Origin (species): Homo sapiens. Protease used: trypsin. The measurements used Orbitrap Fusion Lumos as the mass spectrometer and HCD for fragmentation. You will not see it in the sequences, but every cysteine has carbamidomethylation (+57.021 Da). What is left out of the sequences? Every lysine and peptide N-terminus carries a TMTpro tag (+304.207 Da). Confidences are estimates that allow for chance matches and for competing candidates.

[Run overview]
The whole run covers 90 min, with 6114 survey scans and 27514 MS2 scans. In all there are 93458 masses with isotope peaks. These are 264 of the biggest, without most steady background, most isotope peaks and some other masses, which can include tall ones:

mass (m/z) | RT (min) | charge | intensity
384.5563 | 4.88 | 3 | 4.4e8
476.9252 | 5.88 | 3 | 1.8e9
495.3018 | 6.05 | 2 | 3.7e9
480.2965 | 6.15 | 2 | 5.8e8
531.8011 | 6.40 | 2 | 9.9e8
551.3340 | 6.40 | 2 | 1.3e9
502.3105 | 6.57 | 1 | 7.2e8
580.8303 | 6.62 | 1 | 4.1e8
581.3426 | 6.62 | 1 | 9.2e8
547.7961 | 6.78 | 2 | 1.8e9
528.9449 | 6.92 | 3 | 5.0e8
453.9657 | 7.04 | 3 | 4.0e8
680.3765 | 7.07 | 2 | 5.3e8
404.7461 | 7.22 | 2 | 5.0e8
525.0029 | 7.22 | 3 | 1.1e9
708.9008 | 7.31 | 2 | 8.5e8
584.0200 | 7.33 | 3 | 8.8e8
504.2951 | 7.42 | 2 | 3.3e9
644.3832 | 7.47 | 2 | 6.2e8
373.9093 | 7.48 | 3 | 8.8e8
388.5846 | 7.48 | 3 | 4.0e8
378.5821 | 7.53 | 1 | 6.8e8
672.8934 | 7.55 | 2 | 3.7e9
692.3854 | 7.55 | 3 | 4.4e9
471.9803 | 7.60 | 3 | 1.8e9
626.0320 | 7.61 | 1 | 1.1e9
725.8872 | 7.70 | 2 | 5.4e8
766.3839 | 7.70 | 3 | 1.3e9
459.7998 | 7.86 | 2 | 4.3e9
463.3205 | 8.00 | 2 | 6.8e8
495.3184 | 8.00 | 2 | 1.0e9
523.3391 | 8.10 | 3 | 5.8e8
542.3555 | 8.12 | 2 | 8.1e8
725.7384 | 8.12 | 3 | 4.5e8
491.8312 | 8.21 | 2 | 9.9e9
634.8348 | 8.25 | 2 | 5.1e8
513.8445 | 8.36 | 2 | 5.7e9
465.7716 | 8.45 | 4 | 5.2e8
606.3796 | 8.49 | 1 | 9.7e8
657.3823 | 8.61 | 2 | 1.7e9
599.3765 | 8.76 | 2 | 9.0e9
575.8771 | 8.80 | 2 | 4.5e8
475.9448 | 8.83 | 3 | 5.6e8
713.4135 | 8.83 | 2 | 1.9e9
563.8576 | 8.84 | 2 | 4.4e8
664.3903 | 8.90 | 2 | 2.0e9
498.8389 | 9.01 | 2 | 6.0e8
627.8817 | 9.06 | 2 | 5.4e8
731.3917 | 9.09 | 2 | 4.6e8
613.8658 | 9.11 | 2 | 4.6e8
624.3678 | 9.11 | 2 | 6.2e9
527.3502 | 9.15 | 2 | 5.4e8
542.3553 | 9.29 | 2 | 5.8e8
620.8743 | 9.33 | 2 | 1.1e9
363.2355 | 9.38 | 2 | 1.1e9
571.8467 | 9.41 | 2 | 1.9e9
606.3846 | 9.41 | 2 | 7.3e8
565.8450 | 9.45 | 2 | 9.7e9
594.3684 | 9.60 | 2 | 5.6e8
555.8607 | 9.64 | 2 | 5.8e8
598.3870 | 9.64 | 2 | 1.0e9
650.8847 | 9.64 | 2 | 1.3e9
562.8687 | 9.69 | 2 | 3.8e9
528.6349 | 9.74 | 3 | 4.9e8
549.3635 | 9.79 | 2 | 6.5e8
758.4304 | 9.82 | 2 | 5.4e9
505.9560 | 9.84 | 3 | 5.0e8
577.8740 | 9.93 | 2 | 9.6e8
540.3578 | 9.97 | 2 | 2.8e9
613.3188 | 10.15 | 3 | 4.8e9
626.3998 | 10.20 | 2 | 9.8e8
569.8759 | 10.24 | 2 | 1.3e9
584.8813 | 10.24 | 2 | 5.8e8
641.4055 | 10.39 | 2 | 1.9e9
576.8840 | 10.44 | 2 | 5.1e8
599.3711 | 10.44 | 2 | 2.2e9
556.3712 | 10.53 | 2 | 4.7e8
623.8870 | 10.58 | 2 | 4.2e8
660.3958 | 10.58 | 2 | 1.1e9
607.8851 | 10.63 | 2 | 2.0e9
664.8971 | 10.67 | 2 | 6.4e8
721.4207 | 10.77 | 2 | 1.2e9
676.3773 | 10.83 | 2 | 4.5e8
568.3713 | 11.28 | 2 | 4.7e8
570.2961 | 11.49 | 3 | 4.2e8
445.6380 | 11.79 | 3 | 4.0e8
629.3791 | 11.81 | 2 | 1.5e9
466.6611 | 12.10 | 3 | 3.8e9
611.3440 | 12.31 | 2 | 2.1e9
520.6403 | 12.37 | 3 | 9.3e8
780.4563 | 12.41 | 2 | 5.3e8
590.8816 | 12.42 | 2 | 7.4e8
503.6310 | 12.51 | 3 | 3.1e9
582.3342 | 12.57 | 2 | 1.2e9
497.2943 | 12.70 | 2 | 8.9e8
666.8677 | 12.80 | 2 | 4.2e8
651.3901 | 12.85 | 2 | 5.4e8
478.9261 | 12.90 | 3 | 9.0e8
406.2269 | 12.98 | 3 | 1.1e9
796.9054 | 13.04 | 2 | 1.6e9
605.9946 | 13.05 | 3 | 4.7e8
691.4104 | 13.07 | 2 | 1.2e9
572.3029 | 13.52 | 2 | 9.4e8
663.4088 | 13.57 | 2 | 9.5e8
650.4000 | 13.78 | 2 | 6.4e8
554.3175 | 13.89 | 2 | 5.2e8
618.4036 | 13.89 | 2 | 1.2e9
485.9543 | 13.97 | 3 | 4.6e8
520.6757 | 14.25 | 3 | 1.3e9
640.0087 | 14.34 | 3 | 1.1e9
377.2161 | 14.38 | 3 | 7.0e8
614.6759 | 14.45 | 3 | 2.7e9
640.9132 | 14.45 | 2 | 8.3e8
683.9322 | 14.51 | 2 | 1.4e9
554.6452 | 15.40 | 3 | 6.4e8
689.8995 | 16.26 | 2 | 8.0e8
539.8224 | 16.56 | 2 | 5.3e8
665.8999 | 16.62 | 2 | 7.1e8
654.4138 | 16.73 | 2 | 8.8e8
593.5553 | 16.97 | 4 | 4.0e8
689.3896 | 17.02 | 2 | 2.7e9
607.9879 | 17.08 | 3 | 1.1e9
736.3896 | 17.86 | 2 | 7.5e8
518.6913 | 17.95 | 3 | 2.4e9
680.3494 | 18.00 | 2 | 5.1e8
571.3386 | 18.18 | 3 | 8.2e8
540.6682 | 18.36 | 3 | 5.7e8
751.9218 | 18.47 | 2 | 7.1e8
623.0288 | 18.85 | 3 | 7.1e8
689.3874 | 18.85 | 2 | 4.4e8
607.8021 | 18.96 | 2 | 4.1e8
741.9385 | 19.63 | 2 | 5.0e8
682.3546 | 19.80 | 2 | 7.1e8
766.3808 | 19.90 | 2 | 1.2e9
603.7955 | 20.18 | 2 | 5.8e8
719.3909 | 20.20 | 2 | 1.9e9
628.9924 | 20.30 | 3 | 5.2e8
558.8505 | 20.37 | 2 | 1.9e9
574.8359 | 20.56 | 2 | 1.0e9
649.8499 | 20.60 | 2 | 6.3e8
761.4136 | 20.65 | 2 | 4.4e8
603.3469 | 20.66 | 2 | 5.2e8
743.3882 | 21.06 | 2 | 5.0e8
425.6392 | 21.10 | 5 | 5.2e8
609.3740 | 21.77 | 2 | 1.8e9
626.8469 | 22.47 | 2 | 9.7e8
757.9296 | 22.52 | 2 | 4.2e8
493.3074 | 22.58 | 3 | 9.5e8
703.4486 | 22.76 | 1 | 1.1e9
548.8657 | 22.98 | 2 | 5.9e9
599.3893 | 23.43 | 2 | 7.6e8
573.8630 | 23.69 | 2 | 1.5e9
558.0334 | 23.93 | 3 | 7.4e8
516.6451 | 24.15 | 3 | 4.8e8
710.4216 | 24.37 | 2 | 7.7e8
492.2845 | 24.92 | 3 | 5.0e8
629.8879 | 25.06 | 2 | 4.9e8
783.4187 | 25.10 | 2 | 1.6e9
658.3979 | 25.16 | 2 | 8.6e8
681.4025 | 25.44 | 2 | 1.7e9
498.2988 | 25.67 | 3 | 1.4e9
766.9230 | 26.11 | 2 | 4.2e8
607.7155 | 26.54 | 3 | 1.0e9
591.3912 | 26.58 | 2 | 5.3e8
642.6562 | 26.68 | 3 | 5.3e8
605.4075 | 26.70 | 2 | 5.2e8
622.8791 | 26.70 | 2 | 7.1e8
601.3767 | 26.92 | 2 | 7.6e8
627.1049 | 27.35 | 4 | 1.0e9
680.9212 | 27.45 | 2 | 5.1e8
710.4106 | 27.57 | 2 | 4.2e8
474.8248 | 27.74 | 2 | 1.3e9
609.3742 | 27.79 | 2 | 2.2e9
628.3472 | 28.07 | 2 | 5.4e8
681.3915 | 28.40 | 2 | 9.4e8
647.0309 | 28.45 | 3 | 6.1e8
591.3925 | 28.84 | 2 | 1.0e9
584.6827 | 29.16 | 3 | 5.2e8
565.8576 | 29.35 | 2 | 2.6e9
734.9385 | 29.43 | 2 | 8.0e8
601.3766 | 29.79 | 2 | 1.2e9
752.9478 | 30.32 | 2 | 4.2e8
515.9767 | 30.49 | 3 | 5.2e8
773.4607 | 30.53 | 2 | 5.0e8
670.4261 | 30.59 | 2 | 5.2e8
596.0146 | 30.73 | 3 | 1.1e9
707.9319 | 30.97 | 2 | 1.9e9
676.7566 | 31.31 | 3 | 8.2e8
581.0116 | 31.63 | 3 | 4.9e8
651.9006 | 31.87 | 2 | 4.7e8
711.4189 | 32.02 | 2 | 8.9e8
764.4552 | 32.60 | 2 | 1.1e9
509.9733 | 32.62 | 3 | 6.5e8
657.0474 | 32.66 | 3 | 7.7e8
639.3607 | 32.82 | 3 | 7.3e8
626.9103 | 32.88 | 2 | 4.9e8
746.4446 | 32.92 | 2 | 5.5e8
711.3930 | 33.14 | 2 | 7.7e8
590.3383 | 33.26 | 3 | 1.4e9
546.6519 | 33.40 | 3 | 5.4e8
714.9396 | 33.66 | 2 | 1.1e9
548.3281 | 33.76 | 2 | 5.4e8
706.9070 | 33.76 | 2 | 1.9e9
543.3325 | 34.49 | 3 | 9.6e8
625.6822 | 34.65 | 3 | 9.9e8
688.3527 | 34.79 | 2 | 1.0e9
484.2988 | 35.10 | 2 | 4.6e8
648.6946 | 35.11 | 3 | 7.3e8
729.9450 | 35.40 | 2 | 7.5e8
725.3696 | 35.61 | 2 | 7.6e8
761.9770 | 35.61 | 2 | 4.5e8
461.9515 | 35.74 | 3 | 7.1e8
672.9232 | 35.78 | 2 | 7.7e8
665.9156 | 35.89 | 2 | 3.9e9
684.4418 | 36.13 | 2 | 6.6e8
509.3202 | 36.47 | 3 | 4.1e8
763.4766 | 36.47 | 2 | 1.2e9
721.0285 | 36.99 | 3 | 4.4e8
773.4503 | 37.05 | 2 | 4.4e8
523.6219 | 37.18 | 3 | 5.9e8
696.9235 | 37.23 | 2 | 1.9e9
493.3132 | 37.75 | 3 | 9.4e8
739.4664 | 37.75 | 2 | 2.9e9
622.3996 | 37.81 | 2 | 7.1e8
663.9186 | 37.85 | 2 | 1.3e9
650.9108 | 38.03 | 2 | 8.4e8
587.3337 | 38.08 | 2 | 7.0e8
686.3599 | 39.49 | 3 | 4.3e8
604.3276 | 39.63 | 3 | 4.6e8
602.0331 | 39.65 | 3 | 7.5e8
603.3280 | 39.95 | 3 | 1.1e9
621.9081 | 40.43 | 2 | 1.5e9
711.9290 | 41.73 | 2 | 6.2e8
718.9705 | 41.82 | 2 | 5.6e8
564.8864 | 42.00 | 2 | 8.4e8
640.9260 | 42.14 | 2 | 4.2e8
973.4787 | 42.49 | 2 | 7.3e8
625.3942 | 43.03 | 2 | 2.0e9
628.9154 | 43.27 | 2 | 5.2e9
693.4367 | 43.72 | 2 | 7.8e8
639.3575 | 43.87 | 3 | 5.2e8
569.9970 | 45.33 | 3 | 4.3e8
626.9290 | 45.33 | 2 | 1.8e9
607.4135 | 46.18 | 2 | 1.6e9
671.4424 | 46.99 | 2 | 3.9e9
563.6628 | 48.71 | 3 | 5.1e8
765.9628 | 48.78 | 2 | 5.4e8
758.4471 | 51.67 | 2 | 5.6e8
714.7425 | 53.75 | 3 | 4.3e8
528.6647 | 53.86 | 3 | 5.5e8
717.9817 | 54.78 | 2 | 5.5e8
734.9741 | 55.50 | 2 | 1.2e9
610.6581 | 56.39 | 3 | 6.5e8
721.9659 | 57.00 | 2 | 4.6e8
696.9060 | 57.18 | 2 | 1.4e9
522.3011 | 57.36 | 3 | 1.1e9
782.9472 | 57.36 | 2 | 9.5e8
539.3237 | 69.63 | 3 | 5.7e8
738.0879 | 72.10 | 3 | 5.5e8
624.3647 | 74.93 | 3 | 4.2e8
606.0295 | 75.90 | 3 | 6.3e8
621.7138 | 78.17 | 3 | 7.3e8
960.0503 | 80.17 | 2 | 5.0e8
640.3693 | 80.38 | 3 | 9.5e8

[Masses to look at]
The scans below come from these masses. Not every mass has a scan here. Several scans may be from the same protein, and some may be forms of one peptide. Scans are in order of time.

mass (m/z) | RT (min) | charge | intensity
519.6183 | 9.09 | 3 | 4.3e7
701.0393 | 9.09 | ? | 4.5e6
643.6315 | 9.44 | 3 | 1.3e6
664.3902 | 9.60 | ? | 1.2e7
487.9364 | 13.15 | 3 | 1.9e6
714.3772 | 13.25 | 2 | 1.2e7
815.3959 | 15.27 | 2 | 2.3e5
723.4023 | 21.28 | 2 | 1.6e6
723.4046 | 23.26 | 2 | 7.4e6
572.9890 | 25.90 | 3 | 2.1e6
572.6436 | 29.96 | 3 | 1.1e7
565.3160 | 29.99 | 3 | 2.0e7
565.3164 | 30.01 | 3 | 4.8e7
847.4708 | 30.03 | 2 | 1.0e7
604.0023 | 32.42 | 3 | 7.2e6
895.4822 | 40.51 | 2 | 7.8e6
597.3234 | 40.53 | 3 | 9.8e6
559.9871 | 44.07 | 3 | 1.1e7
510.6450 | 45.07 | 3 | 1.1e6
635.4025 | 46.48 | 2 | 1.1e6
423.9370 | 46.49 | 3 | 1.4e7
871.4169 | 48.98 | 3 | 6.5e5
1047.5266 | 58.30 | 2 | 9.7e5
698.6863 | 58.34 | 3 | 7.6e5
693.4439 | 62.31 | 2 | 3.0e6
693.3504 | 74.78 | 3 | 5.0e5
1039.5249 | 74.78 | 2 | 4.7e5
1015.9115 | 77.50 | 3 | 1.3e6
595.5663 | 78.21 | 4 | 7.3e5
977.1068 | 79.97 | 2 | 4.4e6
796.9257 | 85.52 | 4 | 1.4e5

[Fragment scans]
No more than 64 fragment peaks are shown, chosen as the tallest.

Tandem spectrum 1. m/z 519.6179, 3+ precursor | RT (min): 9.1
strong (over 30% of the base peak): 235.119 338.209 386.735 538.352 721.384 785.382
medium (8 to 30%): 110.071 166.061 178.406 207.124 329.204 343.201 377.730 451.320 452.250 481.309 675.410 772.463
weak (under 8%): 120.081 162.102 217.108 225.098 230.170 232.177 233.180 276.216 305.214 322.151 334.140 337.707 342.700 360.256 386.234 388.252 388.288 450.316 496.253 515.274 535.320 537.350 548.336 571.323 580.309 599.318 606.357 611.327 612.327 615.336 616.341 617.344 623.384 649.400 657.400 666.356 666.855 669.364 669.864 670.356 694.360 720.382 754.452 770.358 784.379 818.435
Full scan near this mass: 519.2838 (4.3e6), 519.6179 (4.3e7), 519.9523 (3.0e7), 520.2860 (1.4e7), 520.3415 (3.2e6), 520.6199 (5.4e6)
Likeliest peptide: M(+15.99)FADPHSK
Probability: 99%
From: CLIP-associating protein 1 (CLASP1, Q7Z460)
Explained peaks: 451.320 y1, 538.352 y2, 675.410 y3, 338.209 y3^2, 772.463 y4, 386.735 y4^2, 452.250 b1, 599.318 b2, 670.356 b3, 785.382 b4, 657.400 y3-H2O, 329.204 y3-H2O^2, 754.452 y4-H2O, 377.730 y4-H2O^2, 535.320 b2-CH4SO, 606.357 b3-CH4SO, 721.384 b4-CH4SO, 818.435 b5-CH4SO, 571.323 a2, 207.124 int PH-CO, 225.098 int HS, 235.119 int PH, 322.151 int PHS, 334.140 int FAD, 110.071 imm. H, 120.081 imm. F, 305.214 intact tag

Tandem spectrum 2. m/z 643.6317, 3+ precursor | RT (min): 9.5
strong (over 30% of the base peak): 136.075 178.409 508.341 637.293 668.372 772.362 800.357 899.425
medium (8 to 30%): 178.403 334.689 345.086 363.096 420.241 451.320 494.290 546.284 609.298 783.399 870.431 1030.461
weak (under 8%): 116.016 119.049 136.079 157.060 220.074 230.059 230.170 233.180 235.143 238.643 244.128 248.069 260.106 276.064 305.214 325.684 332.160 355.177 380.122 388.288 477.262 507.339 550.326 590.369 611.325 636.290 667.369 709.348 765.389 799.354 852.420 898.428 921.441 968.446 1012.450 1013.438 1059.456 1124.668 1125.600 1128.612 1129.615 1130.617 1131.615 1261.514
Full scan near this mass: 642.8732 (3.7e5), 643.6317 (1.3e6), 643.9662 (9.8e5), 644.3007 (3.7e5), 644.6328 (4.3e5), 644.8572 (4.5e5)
Likeliest peptide: DGCYVCSDCGK
Probability: 99%
From: Zinc finger protein 417 (ZNF417, Q8TAU3) (or a close relative)
Explained peaks: 451.320 y1, 508.341 y2, 668.372 y3, 334.689 y3^2, 783.399 y4, 870.431 y5, 1030.461 y6, 420.241 b1, 477.262 b2, 637.293 b3, 800.357 b4, 899.425 b5, 1059.456 b6, 1261.514 b8, 765.389 y4-H2O, 852.420 y5-H2O, 1012.450 y6-H2O, 1013.438 y6-NH3, 609.298 a3, 772.362 a4, 220.074 int CS-CO, 230.059 int CS-H2O, 248.069 int CS, 260.106 int VC, 276.064 int DC, 345.086 int CSD-H2O, 363.096 int CSD, 136.075 imm. Y, 305.214 intact tag

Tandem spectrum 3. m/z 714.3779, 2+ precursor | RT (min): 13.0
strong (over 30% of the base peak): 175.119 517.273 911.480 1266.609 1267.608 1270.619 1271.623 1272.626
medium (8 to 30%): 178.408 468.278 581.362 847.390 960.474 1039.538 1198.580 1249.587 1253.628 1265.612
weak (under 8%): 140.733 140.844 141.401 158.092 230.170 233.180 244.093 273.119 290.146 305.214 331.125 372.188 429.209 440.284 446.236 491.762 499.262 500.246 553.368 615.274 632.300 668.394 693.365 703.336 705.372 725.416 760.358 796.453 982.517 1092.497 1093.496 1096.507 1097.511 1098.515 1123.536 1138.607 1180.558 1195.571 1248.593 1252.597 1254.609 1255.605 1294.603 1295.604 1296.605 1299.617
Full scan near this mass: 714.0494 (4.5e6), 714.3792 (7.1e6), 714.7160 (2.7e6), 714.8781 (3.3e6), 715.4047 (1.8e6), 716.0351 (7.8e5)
Likeliest peptide: YLSGADAGVDR
Probability: 99%
From: BUD13 homolog (BUD13, Q9BRD0)
Explained peaks: 175.119 y1, 290.146 y2, 446.236 y4, 517.273 y5, 632.300 y6, 703.336 y7, 760.358 y8, 847.390 y9, 960.474 y10, 468.278 b1, 581.362 b2, 668.394 b3, 725.416 b4, 796.453 b5, 911.480 b6, 982.517 b7, 1039.538 b8, 1138.607 b9, 1253.628 b10, 158.092 y1-NH3, 273.119 y2-NH3, 372.188 y3-NH3, 429.209 y4-NH3, 499.262 y5-H2O, 500.246 y5-NH3, 615.274 y6-NH3, 440.284 a1, 553.368 a2, 705.372 precursor-H2O^2, 244.093 int GAD, 331.125 int SGAD, 305.214 intact tag

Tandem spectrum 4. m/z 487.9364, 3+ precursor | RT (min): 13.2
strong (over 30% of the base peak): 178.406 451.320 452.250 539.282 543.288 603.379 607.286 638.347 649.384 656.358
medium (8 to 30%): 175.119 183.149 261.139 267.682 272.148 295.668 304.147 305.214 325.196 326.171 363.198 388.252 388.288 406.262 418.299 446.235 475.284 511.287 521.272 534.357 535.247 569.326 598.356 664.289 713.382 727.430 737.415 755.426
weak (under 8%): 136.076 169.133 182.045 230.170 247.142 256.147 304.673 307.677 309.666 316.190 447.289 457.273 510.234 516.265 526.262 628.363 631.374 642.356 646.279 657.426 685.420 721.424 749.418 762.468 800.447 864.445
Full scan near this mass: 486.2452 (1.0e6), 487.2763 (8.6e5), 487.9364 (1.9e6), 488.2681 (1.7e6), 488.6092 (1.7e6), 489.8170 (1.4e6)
Likeliest peptide: M(+15.99)SPLDM(+15.99)K
Probability: 99%
From: Trafficking protein particle complex subunit 1 (TRAPPC1, Q9Y5R8)
Explained peaks: 451.320 y1, 598.356 y2, 713.382 y3, 452.250 b1, 539.282 b2, 749.418 b4, 864.445 b5, 534.357 y2-CH4SO, 649.384 y3-CH4SO, 762.468 y4-CH4SO, 475.284 b2-CH4SO, 521.272 b2-H2O, 685.420 b4-CH4SO, 800.447 b5-CH4SO, 511.287 a2, 721.424 a4, 326.171 int PLD, 305.214 intact tag

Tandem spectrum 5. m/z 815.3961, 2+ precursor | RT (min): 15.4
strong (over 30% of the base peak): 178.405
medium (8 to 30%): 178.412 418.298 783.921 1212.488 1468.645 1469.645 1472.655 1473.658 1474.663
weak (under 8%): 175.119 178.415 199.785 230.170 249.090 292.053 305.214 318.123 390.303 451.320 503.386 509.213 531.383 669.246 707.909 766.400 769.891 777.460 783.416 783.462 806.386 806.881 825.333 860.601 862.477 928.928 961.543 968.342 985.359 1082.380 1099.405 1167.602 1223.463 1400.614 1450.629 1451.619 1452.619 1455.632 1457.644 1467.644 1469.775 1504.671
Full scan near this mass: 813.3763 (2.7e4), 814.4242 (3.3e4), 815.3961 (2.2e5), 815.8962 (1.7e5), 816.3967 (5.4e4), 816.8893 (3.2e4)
Likeliest peptide: LINCGVCSSCR
Probability: 99%
From: CXXC-type zinc finger protein 4 (CXXC4, Q9H2H0)
Explained peaks: 175.119 y1, 509.213 y4, 669.246 y5, 825.333 y7, 985.359 y8, 1099.405 y9, 1212.488 y10, 418.298 b1, 531.383 b2, 862.477 b5, 961.543 b6, 318.123 y2-NH3, 968.342 y8-NH3, 1082.380 y9-NH3, 390.303 a1, 503.386 a2, 806.386 precursor-H2O^2, 806.881 precursor-NH3^2, 305.214 intact tag

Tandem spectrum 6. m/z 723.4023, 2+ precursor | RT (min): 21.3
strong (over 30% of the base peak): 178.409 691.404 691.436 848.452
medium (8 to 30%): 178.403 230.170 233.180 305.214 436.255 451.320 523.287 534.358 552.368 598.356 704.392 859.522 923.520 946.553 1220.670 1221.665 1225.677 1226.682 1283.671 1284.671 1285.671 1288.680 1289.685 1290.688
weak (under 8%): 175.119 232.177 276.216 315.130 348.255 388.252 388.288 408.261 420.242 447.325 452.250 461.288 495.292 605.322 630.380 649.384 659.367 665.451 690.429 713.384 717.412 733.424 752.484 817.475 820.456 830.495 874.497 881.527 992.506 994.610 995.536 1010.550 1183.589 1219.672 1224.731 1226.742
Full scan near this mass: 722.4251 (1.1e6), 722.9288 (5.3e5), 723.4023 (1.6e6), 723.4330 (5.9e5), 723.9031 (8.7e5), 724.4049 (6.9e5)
Compared with scan 4, the neutral mass is about 16.00 Da lighter. Recurring here: scan 4's y1, y2 and y3. Shifted by that mass: scan 4's b1 to 436.255, b2 to 523.287, b4 to 733.424, b5 to 848.452.
Likeliest peptide: MSPLDM(+15.99)K
Probability: 99%
From: Trafficking protein particle complex subunit 1 (TRAPPC1, Q9Y5R8)
Explained peaks: 451.320 y1, 598.356 y2, 713.384 y3, 923.520 y5, 1010.550 y6, 436.255 b1, 523.287 b2, 733.424 b4, 848.452 b5, 534.358 y2-CH4SO, 649.384 y3-CH4SO, 859.522 y5-CH4SO, 946.553 y6-CH4SO, 408.261 a1, 495.292 a2, 820.456 a5, 691.404 precursor-CH4SO^2, 305.214 intact tag

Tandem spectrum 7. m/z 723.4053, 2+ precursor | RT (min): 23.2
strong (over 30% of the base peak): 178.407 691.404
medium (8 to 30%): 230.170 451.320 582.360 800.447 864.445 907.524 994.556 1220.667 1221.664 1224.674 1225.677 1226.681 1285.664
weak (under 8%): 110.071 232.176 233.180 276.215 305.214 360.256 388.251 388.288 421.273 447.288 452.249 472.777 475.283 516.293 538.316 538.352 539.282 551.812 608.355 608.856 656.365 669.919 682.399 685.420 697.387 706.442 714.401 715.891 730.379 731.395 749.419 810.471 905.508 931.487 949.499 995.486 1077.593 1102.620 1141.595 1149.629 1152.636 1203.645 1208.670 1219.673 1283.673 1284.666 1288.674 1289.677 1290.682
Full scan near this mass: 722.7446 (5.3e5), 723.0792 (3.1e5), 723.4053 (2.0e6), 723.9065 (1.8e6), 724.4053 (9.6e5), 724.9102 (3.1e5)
Against scan 4, the neutral mass is about 15.99 Da lighter. Shared peaks include scan 4's b1, b2, b4, b5 and y1. Moved by the same mass: that scan's y2 to 582.360, y3 to 697.387.
Likeliest peptide: M(+15.99)SPLDMK
Probability: 99%
From: Trafficking protein particle complex subunit 1 (TRAPPC1, Q9Y5R8)
Explained peaks: 451.320 y1, 582.360 y2, 697.387 y3, 810.471 y4, 907.524 y5, 994.556 y6, 452.249 b1, 539.282 b2, 749.419 b4, 864.445 b5, 995.486 b6, 475.283 b2-CH4SO, 685.420 b4-CH4SO, 800.447 b5-CH4SO, 931.487 b6-CH4SO, 691.404 precursor-CH4SO^2, 714.401 precursor-H2O^2, 305.214 intact tag

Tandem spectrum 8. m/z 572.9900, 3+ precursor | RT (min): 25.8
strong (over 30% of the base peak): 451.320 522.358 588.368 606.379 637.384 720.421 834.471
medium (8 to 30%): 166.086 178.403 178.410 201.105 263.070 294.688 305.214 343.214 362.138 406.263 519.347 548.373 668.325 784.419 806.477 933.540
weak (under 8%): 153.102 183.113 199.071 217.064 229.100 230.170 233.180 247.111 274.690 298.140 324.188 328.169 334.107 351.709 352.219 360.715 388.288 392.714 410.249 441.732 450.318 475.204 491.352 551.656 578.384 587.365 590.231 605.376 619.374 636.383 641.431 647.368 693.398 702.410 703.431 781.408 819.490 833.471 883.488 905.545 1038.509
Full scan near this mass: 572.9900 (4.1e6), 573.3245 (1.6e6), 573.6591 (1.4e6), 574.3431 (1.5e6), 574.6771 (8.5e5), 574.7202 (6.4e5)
Likeliest peptide: TISPMVM(+15.99)DAK
Probability: 99%
From: Vinculin (VCL, P18206)
Explained peaks: 451.320 y1, 522.358 y2, 637.384 y3, 784.419 y4, 392.714 y4^2, 883.488 y5, 406.263 b1, 519.347 b2, 606.379 b3, 703.431 b4, 834.471 b5, 933.540 b6, 619.374 y3-H2O, 720.421 y4-CH4SO, 360.715 y4-CH4SO^2, 819.490 y5-CH4SO, 588.368 b3-H2O, 491.352 a2, 578.384 a3, 806.477 a5, 905.545 a6, 551.656 precursor-CH4SO^3, 201.105 int PM-CO, 229.100 int PM, 247.111 int VM(+15.99), 263.070 int M(+15.99)D, 328.169 int PMV, 334.107 int M(+15.99)DA, 362.138 int VM(+15.99)D, 475.204 int PMVM(+15.99), 590.231 int PMVM(+15.99)D, 305.214 intact tag

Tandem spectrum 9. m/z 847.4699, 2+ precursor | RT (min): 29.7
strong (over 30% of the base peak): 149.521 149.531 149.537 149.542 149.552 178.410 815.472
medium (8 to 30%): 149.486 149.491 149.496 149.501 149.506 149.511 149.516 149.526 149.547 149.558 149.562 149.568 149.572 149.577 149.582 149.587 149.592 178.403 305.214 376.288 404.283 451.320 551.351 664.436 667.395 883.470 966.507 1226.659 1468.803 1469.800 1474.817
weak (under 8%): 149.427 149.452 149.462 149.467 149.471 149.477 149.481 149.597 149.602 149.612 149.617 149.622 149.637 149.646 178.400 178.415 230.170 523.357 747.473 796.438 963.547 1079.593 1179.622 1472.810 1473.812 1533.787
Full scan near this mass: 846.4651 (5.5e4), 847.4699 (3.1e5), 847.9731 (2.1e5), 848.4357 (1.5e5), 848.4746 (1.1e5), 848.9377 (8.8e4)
Likeliest peptide: VFLM(+15.99)SESEK
Probability: 90%
From: Probable ATP-dependent RNA helicase DDX23 (DDX23, Q9BUQ8)
Explained peaks: 451.320 y1, 667.395 y3, 796.438 y4, 883.470 y5, 404.283 b1, 551.351 b2, 664.436 b3, 966.507 y6-CH4SO, 1079.593 y7-CH4SO, 1226.659 y8-CH4SO, 747.473 b4-CH4SO, 963.547 b6-CH4SO, 1179.622 b8-CH4SO, 376.288 a1, 523.357 a2, 815.472 precursor-CH4SO^2, 305.214 intact tag

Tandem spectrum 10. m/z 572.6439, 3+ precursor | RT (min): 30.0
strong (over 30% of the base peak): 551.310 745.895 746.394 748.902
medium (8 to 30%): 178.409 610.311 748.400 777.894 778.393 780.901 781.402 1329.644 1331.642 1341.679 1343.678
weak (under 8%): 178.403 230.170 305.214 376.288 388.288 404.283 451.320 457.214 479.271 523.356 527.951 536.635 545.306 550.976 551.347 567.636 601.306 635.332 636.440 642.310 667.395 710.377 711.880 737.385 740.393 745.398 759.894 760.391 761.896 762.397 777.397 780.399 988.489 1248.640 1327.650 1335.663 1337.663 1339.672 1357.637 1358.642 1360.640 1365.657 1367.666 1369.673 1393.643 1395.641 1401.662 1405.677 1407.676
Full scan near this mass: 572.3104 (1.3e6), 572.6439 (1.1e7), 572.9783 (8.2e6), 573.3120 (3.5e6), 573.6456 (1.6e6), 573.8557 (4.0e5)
Likeliest peptide: none found

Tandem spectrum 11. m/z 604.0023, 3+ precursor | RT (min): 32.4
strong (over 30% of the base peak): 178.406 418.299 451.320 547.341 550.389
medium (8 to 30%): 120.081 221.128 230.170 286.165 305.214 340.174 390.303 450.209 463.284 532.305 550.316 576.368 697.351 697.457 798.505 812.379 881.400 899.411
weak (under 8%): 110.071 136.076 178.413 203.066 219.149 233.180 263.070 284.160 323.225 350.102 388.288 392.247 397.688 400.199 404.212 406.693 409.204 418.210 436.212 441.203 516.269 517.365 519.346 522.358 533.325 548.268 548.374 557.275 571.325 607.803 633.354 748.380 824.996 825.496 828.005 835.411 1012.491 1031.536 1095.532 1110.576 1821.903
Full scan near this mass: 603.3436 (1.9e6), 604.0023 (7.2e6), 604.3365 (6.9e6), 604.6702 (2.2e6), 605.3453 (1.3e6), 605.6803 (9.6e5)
Likeliest peptide: SASM(+15.99)DSLTFVK
Probability: 99%
From: Carnitine O-acetyltransferase (CRAT, P43155)
Explained peaks: 451.320 y1, 550.389 y2, 697.457 y3, 798.505 y4, 392.247 b1, 463.284 b2, 550.316 b3, 697.351 b4, 812.379 b5, 899.411 b6, 1012.491 b7, 532.305 b3-H2O, 633.354 b4-CH4SO, 748.380 b5-CH4SO, 835.411 b6-CH4SO, 881.400 b6-H2O, 1095.532 b8-H2O, 350.102 int SM(+15.99)D, 120.081 imm. F, 305.214 intact tag

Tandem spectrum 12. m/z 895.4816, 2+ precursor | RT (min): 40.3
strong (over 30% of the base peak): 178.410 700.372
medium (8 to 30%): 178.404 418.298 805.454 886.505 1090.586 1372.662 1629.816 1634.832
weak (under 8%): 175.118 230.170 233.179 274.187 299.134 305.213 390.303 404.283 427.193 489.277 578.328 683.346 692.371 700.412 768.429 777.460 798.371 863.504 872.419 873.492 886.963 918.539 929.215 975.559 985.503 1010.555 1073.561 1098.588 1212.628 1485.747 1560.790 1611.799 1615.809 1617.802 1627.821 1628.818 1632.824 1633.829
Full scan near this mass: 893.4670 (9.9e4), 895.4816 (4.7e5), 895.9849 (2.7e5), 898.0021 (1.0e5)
Likeliest peptide: ICNLLGDPNSQVR
Probability: 99%
From: CLIP-associating protein 1 (CLASP1, Q7Z460)
Explained peaks: 175.118 y1, 274.187 y2, 489.277 y4, 700.372 y6, 872.419 y8, 985.503 y9, 1098.588 y10, 1212.628 y11, 1372.662 y12, 418.298 b1, 578.328 b2, 692.371 b3, 805.454 b4, 918.539 b5, 975.559 b6, 1090.586 b7, 683.346 y6-NH3, 798.371 y7-NH3, 1073.561 b7-NH3, 390.303 a1, 777.460 a4, 886.963 precursor-NH3^2, 299.134 int PNS, 427.193 int PNSQ, 305.213 intact tag

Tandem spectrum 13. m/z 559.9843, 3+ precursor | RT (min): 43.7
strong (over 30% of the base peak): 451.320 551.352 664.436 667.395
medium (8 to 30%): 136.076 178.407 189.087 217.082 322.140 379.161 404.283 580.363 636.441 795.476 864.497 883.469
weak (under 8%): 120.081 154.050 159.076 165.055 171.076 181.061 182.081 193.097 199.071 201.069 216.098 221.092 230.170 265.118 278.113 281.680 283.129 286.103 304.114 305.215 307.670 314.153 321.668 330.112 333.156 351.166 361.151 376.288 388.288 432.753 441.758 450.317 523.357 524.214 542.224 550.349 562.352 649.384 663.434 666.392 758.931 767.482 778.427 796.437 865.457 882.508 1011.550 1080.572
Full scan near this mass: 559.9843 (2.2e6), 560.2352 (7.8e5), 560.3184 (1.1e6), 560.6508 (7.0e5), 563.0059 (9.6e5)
Compared with scan 9, the neutral mass is about 15.99 Da lighter. Shared peaks include that scan's b1, b2, b3, y1, y3, y4 and y5.
Likeliest peptide: VFLMSESEK
Probability: 99%
From: Probable ATP-dependent RNA helicase DDX23 (DDX23, Q9BUQ8)
Explained peaks: 451.320 y1, 580.363 y2, 667.395 y3, 796.437 y4, 883.469 y5, 404.283 b1, 551.352 b2, 664.436 b3, 795.476 b4, 882.508 b5, 1011.550 b6, 562.352 y2-H2O, 281.680 y2-H2O^2, 649.384 y3-H2O, 778.427 y4-H2O, 865.457 y5-H2O, 864.497 b5-H2O, 1080.572 b7-H2O, 376.288 a1, 523.357 a2, 636.441 a3, 767.482 a4, 189.087 int SE-CO, 199.071 int SE-H2O, 217.082 int SE, 286.103 int SES-H2O, 304.114 int SES, 120.081 imm. F, 305.215 intact tag

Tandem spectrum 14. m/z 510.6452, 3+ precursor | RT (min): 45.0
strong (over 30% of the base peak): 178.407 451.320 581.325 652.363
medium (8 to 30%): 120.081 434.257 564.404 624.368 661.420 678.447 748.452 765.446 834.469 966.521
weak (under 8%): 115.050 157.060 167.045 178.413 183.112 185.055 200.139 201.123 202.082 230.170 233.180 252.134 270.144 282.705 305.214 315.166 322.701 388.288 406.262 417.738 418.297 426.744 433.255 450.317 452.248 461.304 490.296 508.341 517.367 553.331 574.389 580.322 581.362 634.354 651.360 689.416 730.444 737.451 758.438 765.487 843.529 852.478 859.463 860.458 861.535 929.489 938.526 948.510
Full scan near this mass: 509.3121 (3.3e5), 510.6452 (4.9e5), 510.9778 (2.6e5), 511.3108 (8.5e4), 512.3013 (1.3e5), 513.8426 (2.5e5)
Likeliest peptide: EFALSNLK
Probability: 99%
From: Probable ATP-dependent RNA helicase DDX23 (DDX23, Q9BUQ8)
Explained peaks: 451.320 y1, 564.404 y2, 282.705 y2^2, 678.447 y3, 434.257 b1, 581.325 b2, 652.363 b3, 765.446 b4, 852.478 b5, 966.521 b6, 661.420 y3-NH3, 748.452 y4-NH3, 861.535 y5-NH3, 634.354 b3-H2O, 834.469 b5-H2O, 948.510 b6-H2O, 406.262 a1, 553.331 a2, 624.368 a3, 737.451 a4, 938.526 a6, 183.112 int LS-H2O, 201.123 int LS, 202.082 int SN, 315.166 int LSN, 120.081 imm. F, 305.214 intact tag

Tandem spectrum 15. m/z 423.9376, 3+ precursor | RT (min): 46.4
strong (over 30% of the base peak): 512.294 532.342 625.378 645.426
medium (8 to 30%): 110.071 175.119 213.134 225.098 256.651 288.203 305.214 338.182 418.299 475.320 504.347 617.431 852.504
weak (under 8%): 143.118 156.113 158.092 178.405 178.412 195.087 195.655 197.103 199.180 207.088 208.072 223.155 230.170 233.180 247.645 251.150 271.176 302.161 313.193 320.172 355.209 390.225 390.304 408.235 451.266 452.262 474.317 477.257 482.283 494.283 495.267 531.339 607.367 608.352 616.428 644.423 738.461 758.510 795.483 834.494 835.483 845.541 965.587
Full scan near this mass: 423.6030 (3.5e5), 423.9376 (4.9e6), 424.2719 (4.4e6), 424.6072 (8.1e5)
Likeliest peptide: LGGLLSHLR
Probability: 99%
From: E3 ubiquitin-protein ligase RNF123 (RNF123, Q5XPI4)
Explained peaks: 175.119 y1, 288.203 y2, 213.134 y3^2, 512.294 y4, 256.651 y4^2, 625.378 y5, 313.193 y5^2, 738.461 y6, 795.483 y7, 852.504 y8, 418.299 b1, 475.320 b2, 532.342 b3, 645.426 b4, 758.510 b5, 845.541 b6, 158.092 y1-NH3, 271.176 y2-NH3, 408.235 y3-NH3, 494.283 y4-H2O, 495.267 y4-NH3, 247.645 y4-H2O^2, 607.367 y5-H2O, 608.352 y5-NH3, 834.494 y8-H2O, 835.483 y8-NH3, 390.304 a1, 504.347 a3, 617.431 a4, 197.103 int SH-CO, 207.088 int SH-H2O, 223.155 int HL-CO, 225.098 int SH, 251.150 int HL, 320.172 int LSH-H2O, 338.182 int LSH, 451.266 int LLSH, 110.071 imm. H, 305.214 intact tag

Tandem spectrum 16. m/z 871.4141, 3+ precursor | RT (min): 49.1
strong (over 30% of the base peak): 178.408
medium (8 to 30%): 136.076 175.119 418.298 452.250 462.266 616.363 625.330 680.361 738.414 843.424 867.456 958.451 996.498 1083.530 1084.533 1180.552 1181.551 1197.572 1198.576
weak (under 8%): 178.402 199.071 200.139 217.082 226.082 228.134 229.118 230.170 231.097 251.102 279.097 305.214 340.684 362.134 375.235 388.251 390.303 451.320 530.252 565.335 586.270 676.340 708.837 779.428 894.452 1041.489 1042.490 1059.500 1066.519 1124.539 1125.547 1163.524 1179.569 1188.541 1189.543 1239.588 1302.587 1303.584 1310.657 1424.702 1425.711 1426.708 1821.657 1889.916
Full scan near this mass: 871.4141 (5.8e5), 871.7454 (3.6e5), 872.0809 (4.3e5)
Likeliest peptide: M(+15.99)LDYDTENLNSEEIYSSLR
Probability: 99%
From: CLIP-associating protein 1 (CLASP1, Q7Z460)
Explained peaks: 175.119 y1, 375.235 y3, 462.266 y4, 625.330 y5, 738.414 y6, 867.456 y7, 996.498 y8, 1083.530 y9, 1197.572 y10, 1310.657 y11, 1424.702 y12, 452.250 b1, 565.335 b2, 680.361 b3, 843.424 b4, 958.451 b5, 1059.500 b6, 1188.541 b7, 1302.587 b8, 1179.569 y10-H2O, 1180.552 y10-NH3, 616.363 b3-CH4SO, 779.428 b4-CH4SO, 894.452 b5-CH4SO, 1041.489 b6-H2O, 1124.539 b7-CH4SO, 199.071 int DT-H2O, 200.139 int NL-CO, 217.082 int DT, 228.134 int NL, 229.118 int LD, 231.097 int TE, 251.102 int YS, 279.097 int DY, 136.076 imm. Y, 305.214 intact tag, 1042.490 b6-H2O isotope, 1084.533 y9 isotope, 1181.551 y10-NH3 isotope, 1189.543 b7 isotope, 1198.576 y10 isotope, 1303.584 b8 isotope, 1425.711 y12 isotope, 1426.708 y12 2nd isotope

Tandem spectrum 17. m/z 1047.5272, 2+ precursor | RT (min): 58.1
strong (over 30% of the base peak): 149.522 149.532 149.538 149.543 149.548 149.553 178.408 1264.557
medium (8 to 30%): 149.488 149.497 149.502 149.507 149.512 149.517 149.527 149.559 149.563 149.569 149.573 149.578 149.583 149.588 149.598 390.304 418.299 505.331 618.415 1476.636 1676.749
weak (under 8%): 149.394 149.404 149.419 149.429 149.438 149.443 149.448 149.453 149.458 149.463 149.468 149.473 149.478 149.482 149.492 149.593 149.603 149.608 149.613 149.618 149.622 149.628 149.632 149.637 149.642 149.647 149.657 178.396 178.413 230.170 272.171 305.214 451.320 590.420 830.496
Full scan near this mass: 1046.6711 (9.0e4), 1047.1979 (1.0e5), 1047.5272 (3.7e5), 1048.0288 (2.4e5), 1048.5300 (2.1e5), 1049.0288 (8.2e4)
Likeliest peptide: ISLPDGGSCLCTAWPR
Probability: 90%
From: ATPase family gene 2 protein homolog B (AFG2B, Q9BVQ7)
Explained peaks: 272.171 y2, 1264.557 y11, 1476.636 y13, 1676.749 y15, 418.299 b1, 505.331 b2, 618.415 b3, 830.496 b5, 390.304 a1, 590.420 a3, 305.214 intact tag

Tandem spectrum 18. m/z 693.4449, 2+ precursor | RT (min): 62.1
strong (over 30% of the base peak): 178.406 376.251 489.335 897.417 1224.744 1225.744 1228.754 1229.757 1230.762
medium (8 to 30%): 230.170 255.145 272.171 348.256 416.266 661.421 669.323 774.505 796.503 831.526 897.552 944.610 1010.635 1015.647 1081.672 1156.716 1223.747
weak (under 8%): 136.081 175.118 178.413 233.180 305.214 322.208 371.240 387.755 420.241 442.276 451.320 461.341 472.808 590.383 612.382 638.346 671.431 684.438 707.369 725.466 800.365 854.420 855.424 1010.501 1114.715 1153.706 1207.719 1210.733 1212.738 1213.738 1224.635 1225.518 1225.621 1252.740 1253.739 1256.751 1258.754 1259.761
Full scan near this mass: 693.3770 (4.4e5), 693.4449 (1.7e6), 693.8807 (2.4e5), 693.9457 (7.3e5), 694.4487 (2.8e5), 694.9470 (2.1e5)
Likeliest peptide: ALTALGLAVPR
Probability: 99%
From: ATPase family gene 2 protein homolog B (AFG2B, Q9BVQ7)
Explained peaks: 175.118 y1, 272.171 y2, 371.240 y3, 442.276 y4, 612.382 y6, 725.466 y7, 796.503 y8, 897.552 y9, 1010.635 y10, 376.251 b1, 489.335 b2, 590.383 b3, 661.421 b4, 774.505 b5, 831.526 b6, 944.610 b7, 1015.647 b8, 1114.715 b9, 255.145 y2-NH3, 348.256 a1, 461.341 a2, 684.438 precursor-H2O^2, 305.214 intact tag

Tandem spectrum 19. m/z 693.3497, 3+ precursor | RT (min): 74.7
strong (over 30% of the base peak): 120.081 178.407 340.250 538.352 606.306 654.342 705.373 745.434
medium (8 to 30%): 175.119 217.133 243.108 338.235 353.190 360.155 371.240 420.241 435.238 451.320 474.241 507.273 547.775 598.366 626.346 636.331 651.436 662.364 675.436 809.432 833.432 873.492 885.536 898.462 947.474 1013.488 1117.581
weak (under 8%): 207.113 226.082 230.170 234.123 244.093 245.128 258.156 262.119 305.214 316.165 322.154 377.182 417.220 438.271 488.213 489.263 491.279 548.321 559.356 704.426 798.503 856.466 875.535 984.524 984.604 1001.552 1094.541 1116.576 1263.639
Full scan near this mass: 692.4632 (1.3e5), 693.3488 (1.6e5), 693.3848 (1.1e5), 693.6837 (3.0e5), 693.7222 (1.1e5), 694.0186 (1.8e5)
Likeliest peptide: DSFPFDQQFNILM(+15.99)R
Probability: 99%
From: CLIP-associating protein 1 (CLASP1, Q7Z460)
Explained peaks: 175.119 y1, 322.154 y2, 435.238 y3, 548.321 y4, 662.364 y5, 809.432 y6, 420.241 b1, 507.273 b2, 654.342 b3, 898.462 b5, 1013.488 b6, 258.156 y2-CH4SO, 371.240 y3-CH4SO, 598.366 y5-CH4SO, 745.434 y6-CH4SO, 873.492 y7-CH4SO, 1001.552 y8-CH4SO, 1116.576 y9-CH4SO, 1263.639 y10-CH4SO, 489.263 b2-H2O, 636.331 b3-H2O, 626.346 a3, 360.155 int PFD, 488.213 int PFDQ, 120.081 imm. F, 305.214 intact tag, 1117.581 y9-CH4SO isotope

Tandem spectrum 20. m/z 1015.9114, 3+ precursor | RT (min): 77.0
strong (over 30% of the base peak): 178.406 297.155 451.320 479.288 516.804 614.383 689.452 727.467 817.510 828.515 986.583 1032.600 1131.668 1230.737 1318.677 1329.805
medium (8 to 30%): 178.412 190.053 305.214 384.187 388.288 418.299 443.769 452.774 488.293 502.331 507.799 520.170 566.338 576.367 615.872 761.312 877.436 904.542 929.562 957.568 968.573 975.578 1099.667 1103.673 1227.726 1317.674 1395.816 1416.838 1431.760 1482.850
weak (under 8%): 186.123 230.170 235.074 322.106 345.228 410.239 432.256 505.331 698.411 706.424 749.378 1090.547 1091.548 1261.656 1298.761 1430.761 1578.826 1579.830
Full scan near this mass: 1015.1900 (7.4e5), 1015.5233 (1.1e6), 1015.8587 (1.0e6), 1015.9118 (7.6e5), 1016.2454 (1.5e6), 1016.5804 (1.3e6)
Likeliest peptide: ISALQSAGVVVSM(+15.99)SPAQLGTTIYK
Probability: 99%
From: Succinate--CoA ligase [ADP/GDP-forming] subunit alpha, mitochondrial (SUCLG1, P53597)
Explained peaks: 451.320 y1, 614.383 y2, 727.467 y3, 828.515 y4, 929.562 y5, 986.583 y6, 1099.667 y7, 1227.726 y8, 1298.761 y9, 1395.816 y10, 698.411 y10^2, 1482.850 y11, 418.299 b1, 505.331 b2, 576.367 b3, 689.452 b4, 817.510 b5, 904.542 b6, 975.578 b7, 1032.600 b8, 1131.668 b9, 1230.737 b10, 1329.805 b11, 1416.838 b12, 968.573 y6-H2O, 957.568 b7-H2O, 1103.673 a9, 235.074 int SM(+15.99), 297.155 int PAQ, 322.106 int SM(+15.99)S, 384.187 int SPAQ, 410.239 int PAQL, 305.214 intact tag

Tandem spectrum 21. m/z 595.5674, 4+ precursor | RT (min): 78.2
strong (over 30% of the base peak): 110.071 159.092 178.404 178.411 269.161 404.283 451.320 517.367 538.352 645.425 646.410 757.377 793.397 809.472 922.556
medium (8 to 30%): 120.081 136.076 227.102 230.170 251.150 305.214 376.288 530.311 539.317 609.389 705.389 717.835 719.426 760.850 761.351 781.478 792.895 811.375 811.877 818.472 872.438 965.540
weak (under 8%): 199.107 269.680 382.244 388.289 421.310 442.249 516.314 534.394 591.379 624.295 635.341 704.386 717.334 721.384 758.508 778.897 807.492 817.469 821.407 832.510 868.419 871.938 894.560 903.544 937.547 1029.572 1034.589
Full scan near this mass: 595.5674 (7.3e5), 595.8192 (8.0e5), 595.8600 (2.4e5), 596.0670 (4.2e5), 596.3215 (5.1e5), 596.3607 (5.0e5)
Likeliest peptide: VLQLTSWDEDAWASK with a sodium ion in place of a proton (+21.982 Da); the site is not settled
Probability: 90%
From: Vinculin (VCL, P18206)
Explained peaks: 451.320 y1, 538.352 y2, 269.680 y2^2, 609.389 y3, 624.295 y8^2, 717.334 y9^2, 760.850 y10^2, 811.375 y11^2, 404.283 b1, 517.367 b2, 645.425 b3, 758.508 b4, 591.379 y3-H2O, 376.288 a1, 159.092 imm. W, 305.214 intact tag, 717.835 y9^2 isotope, 761.351 y10^2 isotope, 811.877 y11^2 isotope

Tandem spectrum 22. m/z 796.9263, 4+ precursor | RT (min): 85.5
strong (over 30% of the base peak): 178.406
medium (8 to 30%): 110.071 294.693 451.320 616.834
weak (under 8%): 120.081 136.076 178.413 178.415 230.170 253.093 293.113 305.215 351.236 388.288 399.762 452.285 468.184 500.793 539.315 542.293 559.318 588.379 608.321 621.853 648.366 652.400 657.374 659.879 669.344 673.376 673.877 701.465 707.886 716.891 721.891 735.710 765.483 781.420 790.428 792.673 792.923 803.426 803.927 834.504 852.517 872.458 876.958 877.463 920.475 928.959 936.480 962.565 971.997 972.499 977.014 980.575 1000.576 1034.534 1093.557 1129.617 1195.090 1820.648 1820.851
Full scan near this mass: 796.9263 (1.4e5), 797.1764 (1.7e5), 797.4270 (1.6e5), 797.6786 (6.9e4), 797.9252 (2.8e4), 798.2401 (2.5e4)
Likeliest peptide: FSLLSQHDISFYEALESDPLHK
Probability: 99%
From: 2',5'-phosphodiesterase 12 (PDE12, Q6L8Q7)
Explained peaks: 451.320 y1, 588.379 y2, 294.693 y2^2, 701.465 y3, 351.236 y3^2, 399.762 y4^2, 1000.576 y6, 500.793 y6^2, 1129.617 y7, 621.853 y8^2, 657.374 y9^2, 721.891 y10^2, 803.426 y11^2, 876.958 y12^2, 920.475 y13^2, 977.014 y14^2, 1034.534 y15^2, 735.710 y16^3, 452.285 b1, 539.315 b2, 652.400 b3, 765.483 b4, 852.517 b5, 980.575 b6, 559.318 b7^2, 616.834 b8^2, 673.376 b9^2, 716.891 b10^2, 790.428 b11^2, 936.480 b13^2, 971.997 b14^2, 648.366 y9-H2O^2, 834.504 b5-H2O, 962.565 b6-H2O, 608.321 b8-NH3^2, 707.886 b10-H2O^2, 781.420 b11-H2O^2, 792.673 precursor-NH3^4, 253.093 int HD, 293.113 int YE, 468.184 int SQHD, 110.071 imm. H, 120.081 imm. F, 136.076 imm. Y, 305.215 intact tag, 673.877 b9^2 isotope, 792.923 precursor-NH3^4 isotope, 803.927 y11^2 isotope, 877.463 y12^2 isotope, 972.499 b14^2 isotope

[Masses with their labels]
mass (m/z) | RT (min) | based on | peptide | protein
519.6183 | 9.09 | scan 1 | M(+15.99)FADPHSK | CLASP1
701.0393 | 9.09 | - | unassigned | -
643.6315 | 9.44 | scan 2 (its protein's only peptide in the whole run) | DGCYVCSDCGK | ZNF417 (or a close relative) (rests on one peptide)
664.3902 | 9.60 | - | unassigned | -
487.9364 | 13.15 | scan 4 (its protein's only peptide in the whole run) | M(+15.99)SPLDM(+15.99)K | TRAPPC1 (rests on one peptide)
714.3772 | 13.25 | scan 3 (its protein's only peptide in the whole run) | YLSGADAGVDR | BUD13 (rests on one peptide)
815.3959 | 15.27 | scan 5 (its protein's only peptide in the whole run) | LINCGVCSSCR | CXXC4 (rests on one peptide)
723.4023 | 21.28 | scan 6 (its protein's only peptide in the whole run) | MSPLDM(+15.99)K | TRAPPC1 (rests on one peptide)
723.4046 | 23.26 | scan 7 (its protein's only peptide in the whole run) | M(+15.99)SPLDMK | TRAPPC1 (rests on one peptide)
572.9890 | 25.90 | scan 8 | TISPMVM(+15.99)DAK | VCL
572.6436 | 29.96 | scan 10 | unassigned | -
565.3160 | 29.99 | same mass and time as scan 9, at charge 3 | VFLM(+15.99)SESEK | DDX23
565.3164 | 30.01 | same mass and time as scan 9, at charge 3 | VFLM(+15.99)SESEK | DDX23
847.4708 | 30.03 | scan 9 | VFLM(+15.99)SESEK | DDX23
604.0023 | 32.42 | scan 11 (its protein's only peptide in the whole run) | SASM(+15.99)DSLTFVK | CRAT (rests on one peptide)
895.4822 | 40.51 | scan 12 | ICNLLGDPNSQVR | CLASP1
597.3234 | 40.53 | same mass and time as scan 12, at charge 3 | ICNLLGDPNSQVR | CLASP1
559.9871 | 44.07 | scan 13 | VFLMSESEK | DDX23
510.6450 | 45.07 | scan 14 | EFALSNLK | DDX23
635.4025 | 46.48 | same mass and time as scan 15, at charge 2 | LGGLLSHLR | RNF123
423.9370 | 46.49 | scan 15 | LGGLLSHLR | RNF123
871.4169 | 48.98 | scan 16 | M(+15.99)LDYDTENLNSEEIYSSLR | CLASP1
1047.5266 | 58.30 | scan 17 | ISLPDGGSCLCTAWPR | AFG2B
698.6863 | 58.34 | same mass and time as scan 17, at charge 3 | ISLPDGGSCLCTAWPR | AFG2B
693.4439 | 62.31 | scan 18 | ALTALGLAVPR | AFG2B
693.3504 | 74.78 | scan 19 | DSFPFDQQFNILM(+15.99)R | CLASP1
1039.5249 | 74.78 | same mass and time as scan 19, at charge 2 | DSFPFDQQFNILM(+15.99)R | CLASP1
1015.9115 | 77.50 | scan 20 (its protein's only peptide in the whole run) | ISALQSAGVVVSM(+15.99)SPAQLGTTIYK | SUCLG1 (rests on one peptide)
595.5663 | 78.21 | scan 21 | VLQLTSWDEDAWASK plus a sodium ion in place of a proton (+21.982 Da), site not determined | VCL
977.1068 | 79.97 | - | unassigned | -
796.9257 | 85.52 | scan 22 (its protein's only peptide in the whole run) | FSLLSQHDISFYEALESDPLHK | PDE12 (rests on one peptide)

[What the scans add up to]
- Scans 1, 12, 16 and 19: 4 peptides of CLIP-associating protein 1 (CLASP1, Q7Z460). These scans cover residues 172-184, 904-911, 968-981 and 1165-1183 of its 1538 residues.
- Scans 8 and 21: 2 peptides of Vinculin (VCL, P18206). These scans cover residues 247-261 and 793-802 of its 1134 residues.
- Scans 9, 13 and 14: 2 peptides of Probable ATP-dependent RNA helicase DDX23 (DDX23, Q9BUQ8). These scans cover residues 643-651 and 704-711 of its 820 residues.
- Scans 17 and 18: 2 peptides of ATPase family gene 2 protein homolog B (AFG2B, Q9BVQ7). These scans cover residues 49-64 and 225-235 of its 753 residues.